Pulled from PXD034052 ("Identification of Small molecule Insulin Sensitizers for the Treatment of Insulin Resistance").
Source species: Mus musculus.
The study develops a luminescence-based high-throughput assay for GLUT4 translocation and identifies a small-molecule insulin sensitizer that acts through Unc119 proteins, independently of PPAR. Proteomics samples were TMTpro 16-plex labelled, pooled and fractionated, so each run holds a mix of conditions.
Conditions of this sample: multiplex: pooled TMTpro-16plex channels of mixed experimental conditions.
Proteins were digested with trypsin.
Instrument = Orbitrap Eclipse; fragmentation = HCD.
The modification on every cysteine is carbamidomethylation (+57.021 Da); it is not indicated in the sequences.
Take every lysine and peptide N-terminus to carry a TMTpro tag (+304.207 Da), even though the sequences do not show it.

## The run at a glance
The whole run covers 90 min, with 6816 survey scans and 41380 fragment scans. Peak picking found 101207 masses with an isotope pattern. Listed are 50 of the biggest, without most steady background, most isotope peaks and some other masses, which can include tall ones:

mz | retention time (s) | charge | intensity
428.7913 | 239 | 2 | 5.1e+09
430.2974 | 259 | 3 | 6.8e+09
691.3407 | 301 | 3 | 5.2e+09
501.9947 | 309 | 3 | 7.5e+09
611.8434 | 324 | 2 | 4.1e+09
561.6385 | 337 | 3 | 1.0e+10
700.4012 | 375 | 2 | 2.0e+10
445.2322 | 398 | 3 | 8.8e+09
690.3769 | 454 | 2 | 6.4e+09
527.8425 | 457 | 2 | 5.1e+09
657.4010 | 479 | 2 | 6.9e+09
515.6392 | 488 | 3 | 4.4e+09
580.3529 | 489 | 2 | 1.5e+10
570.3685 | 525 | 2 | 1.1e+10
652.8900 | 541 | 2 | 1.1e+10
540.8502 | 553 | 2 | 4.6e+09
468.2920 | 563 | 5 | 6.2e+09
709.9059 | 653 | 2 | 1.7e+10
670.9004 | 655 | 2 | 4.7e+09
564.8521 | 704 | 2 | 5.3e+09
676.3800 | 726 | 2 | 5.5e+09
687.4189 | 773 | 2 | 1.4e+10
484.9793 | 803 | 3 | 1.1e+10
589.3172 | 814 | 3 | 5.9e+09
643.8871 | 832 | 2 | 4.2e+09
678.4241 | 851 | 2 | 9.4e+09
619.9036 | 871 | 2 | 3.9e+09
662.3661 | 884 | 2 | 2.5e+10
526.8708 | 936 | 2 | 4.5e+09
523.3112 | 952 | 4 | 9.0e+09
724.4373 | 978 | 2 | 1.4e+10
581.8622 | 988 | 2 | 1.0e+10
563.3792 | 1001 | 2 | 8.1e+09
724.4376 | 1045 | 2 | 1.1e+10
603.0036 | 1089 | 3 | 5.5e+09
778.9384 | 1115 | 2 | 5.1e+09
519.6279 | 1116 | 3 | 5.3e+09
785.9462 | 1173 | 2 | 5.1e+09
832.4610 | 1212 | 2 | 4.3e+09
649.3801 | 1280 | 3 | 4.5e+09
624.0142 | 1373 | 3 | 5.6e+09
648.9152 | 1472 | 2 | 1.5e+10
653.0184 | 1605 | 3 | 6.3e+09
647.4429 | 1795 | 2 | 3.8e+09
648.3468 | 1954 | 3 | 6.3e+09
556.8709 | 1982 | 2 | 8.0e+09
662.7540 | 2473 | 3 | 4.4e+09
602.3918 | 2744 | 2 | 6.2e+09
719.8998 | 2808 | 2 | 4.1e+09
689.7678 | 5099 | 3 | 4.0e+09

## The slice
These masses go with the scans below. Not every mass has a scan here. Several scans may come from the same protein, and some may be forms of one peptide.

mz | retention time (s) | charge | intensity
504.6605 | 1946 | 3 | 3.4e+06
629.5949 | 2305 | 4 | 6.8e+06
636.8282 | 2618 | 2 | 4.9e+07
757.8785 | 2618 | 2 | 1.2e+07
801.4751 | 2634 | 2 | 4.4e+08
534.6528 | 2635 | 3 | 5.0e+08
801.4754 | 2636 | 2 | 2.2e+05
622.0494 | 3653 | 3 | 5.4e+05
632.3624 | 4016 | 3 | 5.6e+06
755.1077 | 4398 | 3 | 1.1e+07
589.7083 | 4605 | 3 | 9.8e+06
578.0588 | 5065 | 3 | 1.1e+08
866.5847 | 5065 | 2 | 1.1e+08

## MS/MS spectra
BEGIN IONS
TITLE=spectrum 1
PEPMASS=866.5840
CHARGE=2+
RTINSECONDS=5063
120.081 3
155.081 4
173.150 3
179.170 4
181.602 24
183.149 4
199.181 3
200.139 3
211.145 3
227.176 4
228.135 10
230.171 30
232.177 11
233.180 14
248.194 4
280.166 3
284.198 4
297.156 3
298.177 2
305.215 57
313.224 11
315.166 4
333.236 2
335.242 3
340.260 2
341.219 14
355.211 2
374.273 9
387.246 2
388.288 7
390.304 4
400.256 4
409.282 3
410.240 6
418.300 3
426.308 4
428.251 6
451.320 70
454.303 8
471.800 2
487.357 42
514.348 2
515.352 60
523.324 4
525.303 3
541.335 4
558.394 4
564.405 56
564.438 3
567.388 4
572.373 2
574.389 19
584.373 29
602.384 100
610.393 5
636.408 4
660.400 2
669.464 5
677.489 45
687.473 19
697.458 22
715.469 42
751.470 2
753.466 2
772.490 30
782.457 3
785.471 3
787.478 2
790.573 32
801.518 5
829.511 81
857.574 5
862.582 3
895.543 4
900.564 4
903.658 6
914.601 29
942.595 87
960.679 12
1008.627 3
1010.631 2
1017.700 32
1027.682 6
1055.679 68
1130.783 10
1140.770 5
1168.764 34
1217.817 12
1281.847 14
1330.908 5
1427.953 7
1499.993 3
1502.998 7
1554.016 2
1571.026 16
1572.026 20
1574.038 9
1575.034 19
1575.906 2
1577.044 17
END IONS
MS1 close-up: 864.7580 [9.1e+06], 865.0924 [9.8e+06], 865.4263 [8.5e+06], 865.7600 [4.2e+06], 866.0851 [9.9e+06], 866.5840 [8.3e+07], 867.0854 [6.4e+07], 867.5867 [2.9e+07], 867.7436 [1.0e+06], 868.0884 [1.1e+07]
ID: PLSIGGIIILK
Est. probability: 0.99
Protein: 26S proteasome non-ATPase regulatory subunit 1 (Psmd1, Q3TXS7)
Labelled peaks: 451.320 is y1 +K, 564.405 is y2 +L, 677.489 is y3 +I, 790.573 is y4 +I, 903.658 is y5 +I, 960.679 is y6 +G, 1017.700 is y7 +G, 1130.783 is y8 +I, 1217.817 is y9 +S, 1330.908 is y10 +L, 515.352 is b2 +PL, 602.384 is b3 +S, 715.469 is b4 +I, 772.490 is b5 +G, 829.511 is b6 +G, 942.595 is b7 +I, 1055.679 is b8 +I, 1168.764 is b9 +I, 1281.847 is b10 +L, 584.373 is b3-H2O, 697.458 is b4-H2O, 374.273 is a1, 487.357 is a2, 574.389 is a3, 687.473 is a4, 801.518 is a6, 914.601 is a7, 1027.682 is a8, 1140.770 is a9, 857.574 is parent-H2O++, 199.181 is int(II-CO), 227.176 is int(II), 228.135 is int(IGG), 284.198 is int(GII), 315.166 is int(SIGG), 340.260 is int(III), 341.219 is int(IGGI), 305.215 is intact tag

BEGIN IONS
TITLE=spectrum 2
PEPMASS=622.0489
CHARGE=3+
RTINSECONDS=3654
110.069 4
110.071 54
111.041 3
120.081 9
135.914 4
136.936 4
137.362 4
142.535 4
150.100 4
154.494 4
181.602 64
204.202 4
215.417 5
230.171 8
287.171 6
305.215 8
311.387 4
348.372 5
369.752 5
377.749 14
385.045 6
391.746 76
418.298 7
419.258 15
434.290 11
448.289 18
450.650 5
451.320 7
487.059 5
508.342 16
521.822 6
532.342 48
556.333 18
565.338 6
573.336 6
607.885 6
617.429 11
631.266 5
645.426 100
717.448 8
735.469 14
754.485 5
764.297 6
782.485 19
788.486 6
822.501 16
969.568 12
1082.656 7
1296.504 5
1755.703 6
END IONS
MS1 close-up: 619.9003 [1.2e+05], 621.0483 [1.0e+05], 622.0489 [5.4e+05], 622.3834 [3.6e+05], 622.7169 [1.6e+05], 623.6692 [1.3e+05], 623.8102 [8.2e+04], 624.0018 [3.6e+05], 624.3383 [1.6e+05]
ID: NLLHLFSINGK
Est. probability: 0.99
Protein: Neurobeachin like 1 (Nbeal1, E9PYP2)
Labelled peaks: 451.320 is y1 +K, 508.342 is y2 +G, 735.469 is y4 +IN, 822.501 is y5 +S, 969.568 is y6 +F, 1082.656 is y7 +L, 419.258 is b1 +N, 532.342 is b2 +L, 645.426 is b3 +L, 782.485 is b4 +H, 391.746 is b4++, 448.289 is b5++ +L, 521.822 is b6++ +F, 565.338 is b7++ +S, 434.290 is y1-NH3, 556.333 is b7-H2O++, 617.429 is a3, 754.485 is a4, 110.071 is immonium H, 120.081 is immonium F, 305.215 is intact tag

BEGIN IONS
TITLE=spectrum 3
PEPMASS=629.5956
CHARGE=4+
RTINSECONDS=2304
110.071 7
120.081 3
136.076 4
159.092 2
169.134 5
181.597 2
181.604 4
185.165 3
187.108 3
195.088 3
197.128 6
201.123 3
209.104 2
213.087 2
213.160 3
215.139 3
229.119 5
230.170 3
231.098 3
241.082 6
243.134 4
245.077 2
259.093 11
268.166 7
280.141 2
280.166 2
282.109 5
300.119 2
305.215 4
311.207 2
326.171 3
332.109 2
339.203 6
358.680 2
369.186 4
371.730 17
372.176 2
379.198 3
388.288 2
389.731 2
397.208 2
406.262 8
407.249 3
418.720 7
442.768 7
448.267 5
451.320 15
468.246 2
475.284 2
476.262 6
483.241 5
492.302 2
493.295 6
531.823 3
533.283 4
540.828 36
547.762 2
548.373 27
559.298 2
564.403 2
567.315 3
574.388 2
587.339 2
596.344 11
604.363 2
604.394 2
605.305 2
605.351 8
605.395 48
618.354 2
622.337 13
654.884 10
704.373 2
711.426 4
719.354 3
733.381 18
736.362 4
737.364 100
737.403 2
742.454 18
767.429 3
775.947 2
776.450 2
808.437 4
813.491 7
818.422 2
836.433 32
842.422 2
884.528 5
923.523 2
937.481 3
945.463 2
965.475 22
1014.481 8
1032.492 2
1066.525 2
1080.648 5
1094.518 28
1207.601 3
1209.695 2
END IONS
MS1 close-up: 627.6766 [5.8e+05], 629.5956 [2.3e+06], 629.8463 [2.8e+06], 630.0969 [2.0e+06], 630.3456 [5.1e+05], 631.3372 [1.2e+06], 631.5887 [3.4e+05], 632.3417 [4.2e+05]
ID: TSEDVEELVEPVAAHGPK
Est. probability: 0.99
Protein: 26S proteasome non-ATPase regulatory subunit 1 (Psmd1, Q3TXS7)
Labelled peaks: 451.320 is y1 +K, 548.373 is y2 +P, 605.395 is y3 +G, 742.454 is y4 +H, 371.730 is y4++, 813.491 is y5 +A, 407.249 is y5++, 884.528 is y6 +A, 442.768 is y6++, 492.302 is y7++ +V, 1080.648 is y8 +P, 540.828 is y8++, 1209.695 is y9 +E, 605.351 is y9++, 654.884 is y10++ +V, 711.426 is y11++ +L, 775.947 is y12++ +E, 406.262 is b1 +T, 493.295 is b2 +S, 622.337 is b3 +E, 737.364 is b4 +D, 836.433 is b5 +V, 965.475 is b6 +E, 1094.518 is b7 +E, 1207.601 is b8 +L, 596.344 is y9-H2O++, 767.429 is y12-NH3++, 475.284 is b2-H2O, 719.354 is b4-H2O, 818.422 is b5-H2O, 808.437 is a5, 937.481 is a6, 1066.525 is a7, 169.134 is int(PV-CO), 185.165 is int(LV-CO), 195.088 is int(HG), 197.128 is int(PV), 201.123 is int(VE-CO), 209.104 is int(AH), 213.160 is int(LV), 215.139 is int(EL-CO), 229.119 is int(VE), 231.098 is int(EE-CO), 241.082 is int(EE-H2O), 243.134 is int(EL), 245.077 is int(ED), 259.093 is int(EE), 268.166 is int(PVA), 280.141 is int(AAH), 326.171 is int(VEP), 332.109 is int(SED), 339.203 is int(PVAA), 372.176 is int(EEL), 397.208 is int(EPVA), 476.262 is int(PVAAH), 533.283 is int(PVAAHG), 110.071 is immonium H, 305.215 is intact tag, 776.450 is y12++ M+1

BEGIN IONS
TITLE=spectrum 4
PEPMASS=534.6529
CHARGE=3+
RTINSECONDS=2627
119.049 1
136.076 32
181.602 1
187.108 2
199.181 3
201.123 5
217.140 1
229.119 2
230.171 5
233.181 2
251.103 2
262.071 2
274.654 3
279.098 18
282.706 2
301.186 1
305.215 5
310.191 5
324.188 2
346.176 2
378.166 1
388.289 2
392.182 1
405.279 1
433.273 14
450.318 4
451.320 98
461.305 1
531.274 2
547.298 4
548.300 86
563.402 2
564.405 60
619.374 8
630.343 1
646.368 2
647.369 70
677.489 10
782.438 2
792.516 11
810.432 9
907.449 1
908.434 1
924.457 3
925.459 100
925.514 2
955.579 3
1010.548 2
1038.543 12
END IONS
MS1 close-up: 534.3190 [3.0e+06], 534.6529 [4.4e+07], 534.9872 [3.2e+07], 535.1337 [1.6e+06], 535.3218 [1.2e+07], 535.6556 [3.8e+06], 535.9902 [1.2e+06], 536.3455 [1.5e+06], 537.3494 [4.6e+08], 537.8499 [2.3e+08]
ID: QDVYDLLK
Est. probability: 0.99
Protein: 26S proteasome non-ATPase regulatory subunit 1 (Psmd1, Q3TXS7)
Labelled peaks: 451.320 is y1 +K, 564.405 is y2 +L, 282.706 is y2++, 677.489 is y3 +L, 792.516 is y4 +D, 955.579 is y5 +Y, 433.273 is b1 +Q, 548.300 is b2 +D, 647.369 is b3 +V, 810.432 is b4 +Y, 925.459 is b5 +D, 1038.543 is b6 +L, 531.274 is b2-NH3, 630.343 is b3-NH3, 907.449 is b5-H2O, 908.434 is b5-NH3, 405.279 is a1, 619.374 is a3, 782.438 is a4, 1010.548 is a6, 201.123 is int(DL-CO), 229.119 is int(DL), 251.103 is int(YD-CO), 279.098 is int(YD), 378.166 is int(DVY), 392.182 is int(YDL), 136.076 is immonium Y, 305.215 is intact tag

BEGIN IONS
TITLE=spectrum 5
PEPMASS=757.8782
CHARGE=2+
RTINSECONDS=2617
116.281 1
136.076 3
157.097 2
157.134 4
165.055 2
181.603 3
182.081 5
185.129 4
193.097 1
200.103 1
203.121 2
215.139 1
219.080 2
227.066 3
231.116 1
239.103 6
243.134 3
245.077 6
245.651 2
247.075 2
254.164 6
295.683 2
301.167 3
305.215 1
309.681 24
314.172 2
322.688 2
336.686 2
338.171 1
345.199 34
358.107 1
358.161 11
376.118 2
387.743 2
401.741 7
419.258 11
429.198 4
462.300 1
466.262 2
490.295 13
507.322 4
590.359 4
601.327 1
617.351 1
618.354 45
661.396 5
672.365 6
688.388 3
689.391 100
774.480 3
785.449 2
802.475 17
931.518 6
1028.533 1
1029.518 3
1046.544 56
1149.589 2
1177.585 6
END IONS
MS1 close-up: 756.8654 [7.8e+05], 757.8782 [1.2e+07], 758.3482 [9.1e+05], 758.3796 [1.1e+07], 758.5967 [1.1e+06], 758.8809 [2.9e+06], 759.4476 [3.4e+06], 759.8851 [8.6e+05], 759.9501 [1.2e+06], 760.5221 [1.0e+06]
ID: NAQAIEDMVGY
Est. probability: 0.99
Protein: 26S proteasome non-ATPase regulatory subunit 1 (Psmd1, Q3TXS7)
Labelled peaks: 182.081 is y1 +Y, 239.103 is y2 +G, 338.171 is y3 +V, 419.258 is b1 +N, 490.295 is b2 +A, 618.354 is b3 +Q, 689.391 is b4 +A, 802.475 is b5 +I, 931.518 is b6 +E, 1046.544 is b7 +D, 1177.585 is b8 +M, 601.327 is b3-NH3, 672.365 is b4-NH3, 785.449 is b5-NH3, 1028.533 is b7-H2O, 1029.518 is b7-NH3, 462.300 is a2, 590.359 is a3, 661.396 is a4, 774.480 is a5, 1149.589 is a8, 157.097 is int(VG), 157.134 is int(AI-CO), 185.129 is int(AI), 200.103 is int(AQ), 203.121 is int(MV-CO), 215.139 is int(IE-CO), 219.080 is int(DM-CO), 227.066 is int(ED-H2O), 231.116 is int(MV), 243.134 is int(IE), 245.077 is int(ED), 247.075 is int(DM), 314.172 is int(AIE), 358.107 is int(EDM-H2O), 358.161 is int(IED), 376.118 is int(EDM), 429.198 is int(AIED), 136.076 is immonium Y, 305.215 is intact tag

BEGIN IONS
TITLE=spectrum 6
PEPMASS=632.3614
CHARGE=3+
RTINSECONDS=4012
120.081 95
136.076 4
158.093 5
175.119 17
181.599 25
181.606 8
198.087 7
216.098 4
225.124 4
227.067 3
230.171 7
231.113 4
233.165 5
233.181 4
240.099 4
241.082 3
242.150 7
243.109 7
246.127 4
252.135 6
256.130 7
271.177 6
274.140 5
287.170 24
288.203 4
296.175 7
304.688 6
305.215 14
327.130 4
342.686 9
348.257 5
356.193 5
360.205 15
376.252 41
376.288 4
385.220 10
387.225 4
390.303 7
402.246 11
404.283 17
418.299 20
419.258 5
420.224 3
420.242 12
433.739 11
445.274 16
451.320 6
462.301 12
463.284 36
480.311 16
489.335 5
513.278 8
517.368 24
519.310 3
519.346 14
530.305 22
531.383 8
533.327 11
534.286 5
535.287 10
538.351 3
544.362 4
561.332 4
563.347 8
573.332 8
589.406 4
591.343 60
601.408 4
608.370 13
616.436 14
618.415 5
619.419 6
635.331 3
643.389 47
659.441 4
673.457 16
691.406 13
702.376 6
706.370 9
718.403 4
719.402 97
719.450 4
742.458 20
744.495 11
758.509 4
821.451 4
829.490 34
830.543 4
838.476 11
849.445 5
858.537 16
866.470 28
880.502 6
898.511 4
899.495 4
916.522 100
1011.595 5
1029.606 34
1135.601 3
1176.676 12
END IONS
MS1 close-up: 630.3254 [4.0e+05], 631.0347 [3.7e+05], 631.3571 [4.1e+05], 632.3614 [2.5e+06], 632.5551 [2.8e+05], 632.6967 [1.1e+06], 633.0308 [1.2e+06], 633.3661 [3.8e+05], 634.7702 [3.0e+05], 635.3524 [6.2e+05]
ID: ASQQFLSSVIQNLR
Est. probability: 0.99
Protein: 26S proteasome non-ATPase regulatory subunit 1 (Psmd1, Q3TXS7)
Labelled peaks: 175.119 is y1 +R, 288.203 is y2 +L, 402.246 is y3 +N, 530.305 is y4 +Q, 643.389 is y5 +I, 742.458 is y6 +V, 829.490 is y7 +S, 916.522 is y8 +S, 1029.606 is y9 +L, 1176.676 is y10 +F, 376.252 is b1 +A, 463.284 is b2 +S, 591.343 is b3 +Q, 719.402 is b4 +Q, 866.470 is b5 +F, 158.093 is y1-NH3, 271.177 is y2-NH3, 385.220 is y3-NH3, 513.278 is y4-NH3, 898.511 is y8-H2O, 899.495 is y8-NH3, 1011.595 is y9-H2O, 445.274 is b2-H2O, 573.332 is b3-H2O, 702.376 is b4-NH3, 849.445 is b5-NH3, 1135.601 is b8-H2O, 348.257 is a1, 563.347 is a3, 691.406 is a4, 838.476 is a5, 198.087 is int(SQ-H2O), 216.098 is int(SQ), 242.150 is int(IQ), 243.109 is int(QN), 256.130 is int(SSV-H2O), 274.140 is int(SSV), 356.193 is int(IQN), 387.225 is int(LSSV), 120.081 is immonium F, 305.215 is intact tag

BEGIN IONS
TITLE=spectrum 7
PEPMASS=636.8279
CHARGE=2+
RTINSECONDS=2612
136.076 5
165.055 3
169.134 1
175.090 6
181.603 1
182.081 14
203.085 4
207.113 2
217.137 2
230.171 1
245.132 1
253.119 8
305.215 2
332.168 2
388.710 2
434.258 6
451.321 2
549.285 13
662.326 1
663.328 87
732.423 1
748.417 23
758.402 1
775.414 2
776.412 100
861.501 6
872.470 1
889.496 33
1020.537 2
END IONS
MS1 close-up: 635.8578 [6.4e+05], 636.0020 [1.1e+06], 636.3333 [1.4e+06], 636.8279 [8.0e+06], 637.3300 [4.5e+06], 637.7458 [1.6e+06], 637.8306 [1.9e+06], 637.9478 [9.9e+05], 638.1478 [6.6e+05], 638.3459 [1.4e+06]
ID: EDNLLMAY
Est. probability: 0.99
Protein: 26S proteasome non-ATPase regulatory subunit 1 (Psmd1, Q3TXS7)
Labelled peaks: 182.081 is y1 +Y, 253.119 is y2 +A, 434.258 is b1 +E, 549.285 is b2 +D, 663.328 is b3 +N, 776.412 is b4 +L, 889.496 is b5 +L, 1020.537 is b6 +M, 758.402 is b4-H2O, 872.470 is b5-NH3, 748.417 is a4, 861.501 is a5, 175.090 is int(MA-CO), 203.085 is int(MA), 217.137 is int(LM-CO), 245.132 is int(LM), 136.076 is immonium Y, 305.215 is intact tag

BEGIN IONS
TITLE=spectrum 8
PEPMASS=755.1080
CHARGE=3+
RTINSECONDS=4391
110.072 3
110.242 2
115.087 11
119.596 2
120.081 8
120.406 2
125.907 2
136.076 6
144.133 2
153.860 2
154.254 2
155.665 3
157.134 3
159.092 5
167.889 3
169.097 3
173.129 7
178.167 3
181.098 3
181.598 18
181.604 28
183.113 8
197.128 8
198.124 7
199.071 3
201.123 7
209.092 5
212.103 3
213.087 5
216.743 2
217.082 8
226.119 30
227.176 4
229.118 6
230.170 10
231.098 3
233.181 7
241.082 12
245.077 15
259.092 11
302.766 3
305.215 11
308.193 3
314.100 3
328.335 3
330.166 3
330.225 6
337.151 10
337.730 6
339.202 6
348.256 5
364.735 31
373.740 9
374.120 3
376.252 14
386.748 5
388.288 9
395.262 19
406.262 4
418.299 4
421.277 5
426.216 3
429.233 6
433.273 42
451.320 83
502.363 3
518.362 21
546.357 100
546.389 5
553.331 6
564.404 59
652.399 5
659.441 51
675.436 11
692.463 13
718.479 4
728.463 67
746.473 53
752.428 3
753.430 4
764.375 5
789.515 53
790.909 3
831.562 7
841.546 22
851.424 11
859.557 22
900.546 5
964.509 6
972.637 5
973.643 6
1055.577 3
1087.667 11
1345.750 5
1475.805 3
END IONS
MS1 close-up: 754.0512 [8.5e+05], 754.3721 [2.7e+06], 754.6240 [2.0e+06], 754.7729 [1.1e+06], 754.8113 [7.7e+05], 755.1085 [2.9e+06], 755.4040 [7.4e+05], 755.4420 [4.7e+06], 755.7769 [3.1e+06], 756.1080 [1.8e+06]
ID: AGIISLLDEEEPQLK
Est. probability: 0.99
Protein: 26S proteasome non-ATPase regulatory subunit 1 (Psmd1, Q3TXS7)
Labelled peaks: 451.320 is y1 +K, 564.404 is y2 +L, 692.463 is y3 +Q, 789.515 is y4 +P, 395.262 is y4++, 376.252 is b1 +A, 433.273 is b2 +G, 546.357 is b3 +I, 659.441 is b4 +I, 746.473 is b5 +S, 859.557 is b6 +L, 972.637 is b7 +L, 1087.667 is b8 +D, 1345.750 is b10 +EE, 675.436 is y3-NH3, 386.748 is y4-NH3++, 900.546 is y5-H2O, 728.463 is b5-H2O, 841.546 is b6-H2O, 348.256 is a1, 518.362 is a3, 718.479 is a5, 831.562 is a6, 173.129 is int(IS-CO), 183.113 is int(IS-H2O), 198.124 is int(PQ-CO), 201.123 is int(IS), 217.082 is int(DE-CO), 226.119 is int(PQ), 227.176 is int(II), 229.118 is int(LD), 231.098 is int(EE-CO), 241.082 is int(EE-H2O), 245.077 is int(DE), 259.092 is int(EE), 339.202 is int(PQL), 374.120 is int(DEE), 429.233 is int(SLLD), 305.215 is intact tag, 973.643 is b7 M+1

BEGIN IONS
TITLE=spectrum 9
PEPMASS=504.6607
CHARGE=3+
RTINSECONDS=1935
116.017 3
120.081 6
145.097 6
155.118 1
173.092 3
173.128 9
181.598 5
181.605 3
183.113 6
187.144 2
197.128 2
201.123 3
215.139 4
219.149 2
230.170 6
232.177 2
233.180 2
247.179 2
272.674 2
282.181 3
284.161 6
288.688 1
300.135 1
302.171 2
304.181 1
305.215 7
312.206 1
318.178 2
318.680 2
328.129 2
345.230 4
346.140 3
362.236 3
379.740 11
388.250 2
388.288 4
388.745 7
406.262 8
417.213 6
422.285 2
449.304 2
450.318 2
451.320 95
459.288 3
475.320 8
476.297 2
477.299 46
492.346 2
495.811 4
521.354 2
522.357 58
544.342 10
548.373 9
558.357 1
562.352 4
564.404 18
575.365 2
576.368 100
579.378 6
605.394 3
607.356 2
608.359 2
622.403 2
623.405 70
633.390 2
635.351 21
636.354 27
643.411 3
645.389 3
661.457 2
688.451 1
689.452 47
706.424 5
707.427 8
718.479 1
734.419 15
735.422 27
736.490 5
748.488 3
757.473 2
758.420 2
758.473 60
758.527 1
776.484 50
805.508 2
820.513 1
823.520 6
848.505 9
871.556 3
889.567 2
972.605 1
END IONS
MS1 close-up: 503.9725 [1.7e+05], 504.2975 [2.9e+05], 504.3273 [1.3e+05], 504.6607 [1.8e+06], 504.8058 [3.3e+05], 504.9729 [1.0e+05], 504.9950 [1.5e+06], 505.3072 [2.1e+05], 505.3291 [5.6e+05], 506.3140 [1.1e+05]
ID: TAVLSITAK
Est. probability: 0.99
Protein: 26S proteasome non-ATPase regulatory subunit 1 (Psmd1, Q3TXS7)
Labelled peaks: 451.320 is y1 +K, 522.357 is y2 +A, 623.405 is y3 +T, 312.206 is y3++, 736.490 is y4 +I, 823.520 is y5 +S, 406.262 is b1 +T, 477.299 is b2 +A, 576.368 is b3 +V, 689.452 is b4 +L, 776.484 is b5 +S, 889.567 is b6 +I, 605.394 is y3-H2O, 718.479 is y4-H2O, 805.508 is y5-H2O, 459.288 is b2-H2O, 558.357 is b3-H2O, 758.473 is b5-H2O, 871.556 is b6-H2O, 972.605 is b7-H2O, 449.304 is a2, 548.373 is a3, 661.457 is a4, 748.488 is a5, 145.097 is int(TA-CO), 173.092 is int(TA), 173.128 is int(LS-CO), 183.113 is int(LS-H2O), 187.144 is int(IT-CO), 197.128 is int(IT-H2O), 201.123 is int(LS), 215.139 is int(IT), 284.161 is int(SIT-H2O), 302.171 is int(SIT), 305.215 is intact tag

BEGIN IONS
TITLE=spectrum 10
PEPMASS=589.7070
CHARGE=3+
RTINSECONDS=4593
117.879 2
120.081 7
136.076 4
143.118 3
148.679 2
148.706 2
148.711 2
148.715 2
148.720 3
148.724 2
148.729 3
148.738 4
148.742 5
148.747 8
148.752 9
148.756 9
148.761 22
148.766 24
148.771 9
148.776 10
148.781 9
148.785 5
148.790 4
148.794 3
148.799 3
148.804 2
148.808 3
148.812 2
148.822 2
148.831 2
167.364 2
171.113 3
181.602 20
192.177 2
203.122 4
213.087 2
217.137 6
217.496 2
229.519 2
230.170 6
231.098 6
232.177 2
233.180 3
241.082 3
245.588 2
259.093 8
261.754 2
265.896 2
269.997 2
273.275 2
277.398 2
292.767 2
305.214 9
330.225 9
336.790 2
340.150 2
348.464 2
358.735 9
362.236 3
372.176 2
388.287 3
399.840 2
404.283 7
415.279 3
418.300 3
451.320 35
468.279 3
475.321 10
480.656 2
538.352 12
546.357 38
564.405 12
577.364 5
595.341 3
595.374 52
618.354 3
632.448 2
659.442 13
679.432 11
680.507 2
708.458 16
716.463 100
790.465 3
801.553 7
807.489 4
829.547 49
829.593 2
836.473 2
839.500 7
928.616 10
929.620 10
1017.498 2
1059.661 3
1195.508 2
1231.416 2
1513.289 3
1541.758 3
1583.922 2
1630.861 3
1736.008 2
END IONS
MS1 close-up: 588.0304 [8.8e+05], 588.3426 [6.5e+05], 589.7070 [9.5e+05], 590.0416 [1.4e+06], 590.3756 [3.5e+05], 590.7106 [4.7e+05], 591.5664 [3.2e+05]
ID: GLALGLVMLGSK
Est. probability: 0.99
Protein: 26S proteasome non-ATPase regulatory subunit 1 (Psmd1, Q3TXS7)
Labelled peaks: 451.320 is y1 +K, 538.352 is y2 +S, 595.374 is y3 +G, 708.458 is y4 +L, 839.500 is y5 +M, 362.236 is b1 +G, 475.321 is b2 +L, 546.357 is b3 +A, 659.442 is b4 +L, 716.463 is b5 +G, 829.547 is b6 +L, 928.616 is b7 +V, 1059.661 is b8 +M, 577.364 is y3-H2O, 801.553 is a6, 143.118 is int(LG-CO), 171.113 is int(LG), 305.214 is intact tag, 929.620 is b7 M+1

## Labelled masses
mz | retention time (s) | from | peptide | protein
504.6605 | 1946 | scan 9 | TAVLSITAK | Psmd1
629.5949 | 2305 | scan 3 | TSEDVEELVEPVAAHGPK | Psmd1
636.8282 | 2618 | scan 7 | EDNLLMAY | Psmd1
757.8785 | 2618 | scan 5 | NAQAIEDMVGY | Psmd1
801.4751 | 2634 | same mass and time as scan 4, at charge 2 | QDVYDLLK | Psmd1
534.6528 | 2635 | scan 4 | QDVYDLLK | Psmd1
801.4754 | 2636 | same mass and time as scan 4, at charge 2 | QDVYDLLK | Psmd1
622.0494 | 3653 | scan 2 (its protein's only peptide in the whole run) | NLLHLFSINGK | Nbeal1 (rests on one peptide)
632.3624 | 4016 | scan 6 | ASQQFLSSVIQNLR | Psmd1
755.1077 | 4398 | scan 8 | AGIISLLDEEEPQLK | Psmd1
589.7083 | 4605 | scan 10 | GLALGLVMLGSK | Psmd1
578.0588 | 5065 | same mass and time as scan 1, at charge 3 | PLSIGGIIILK | Psmd1
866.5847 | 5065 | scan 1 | PLSIGGIIILK | Psmd1

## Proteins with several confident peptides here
- Scans 1, 3, 4, 5, 6, 7, 8, 9 and 10: 9 peptides of 26S proteasome non-ATPase regulatory subunit 1 (Psmd1, Q3TXS7). These scans cover residues 6-20, 239-246, 256-269, 491-498, 513-535, 830-838, 905-915 and 917-934 of its 953 residues.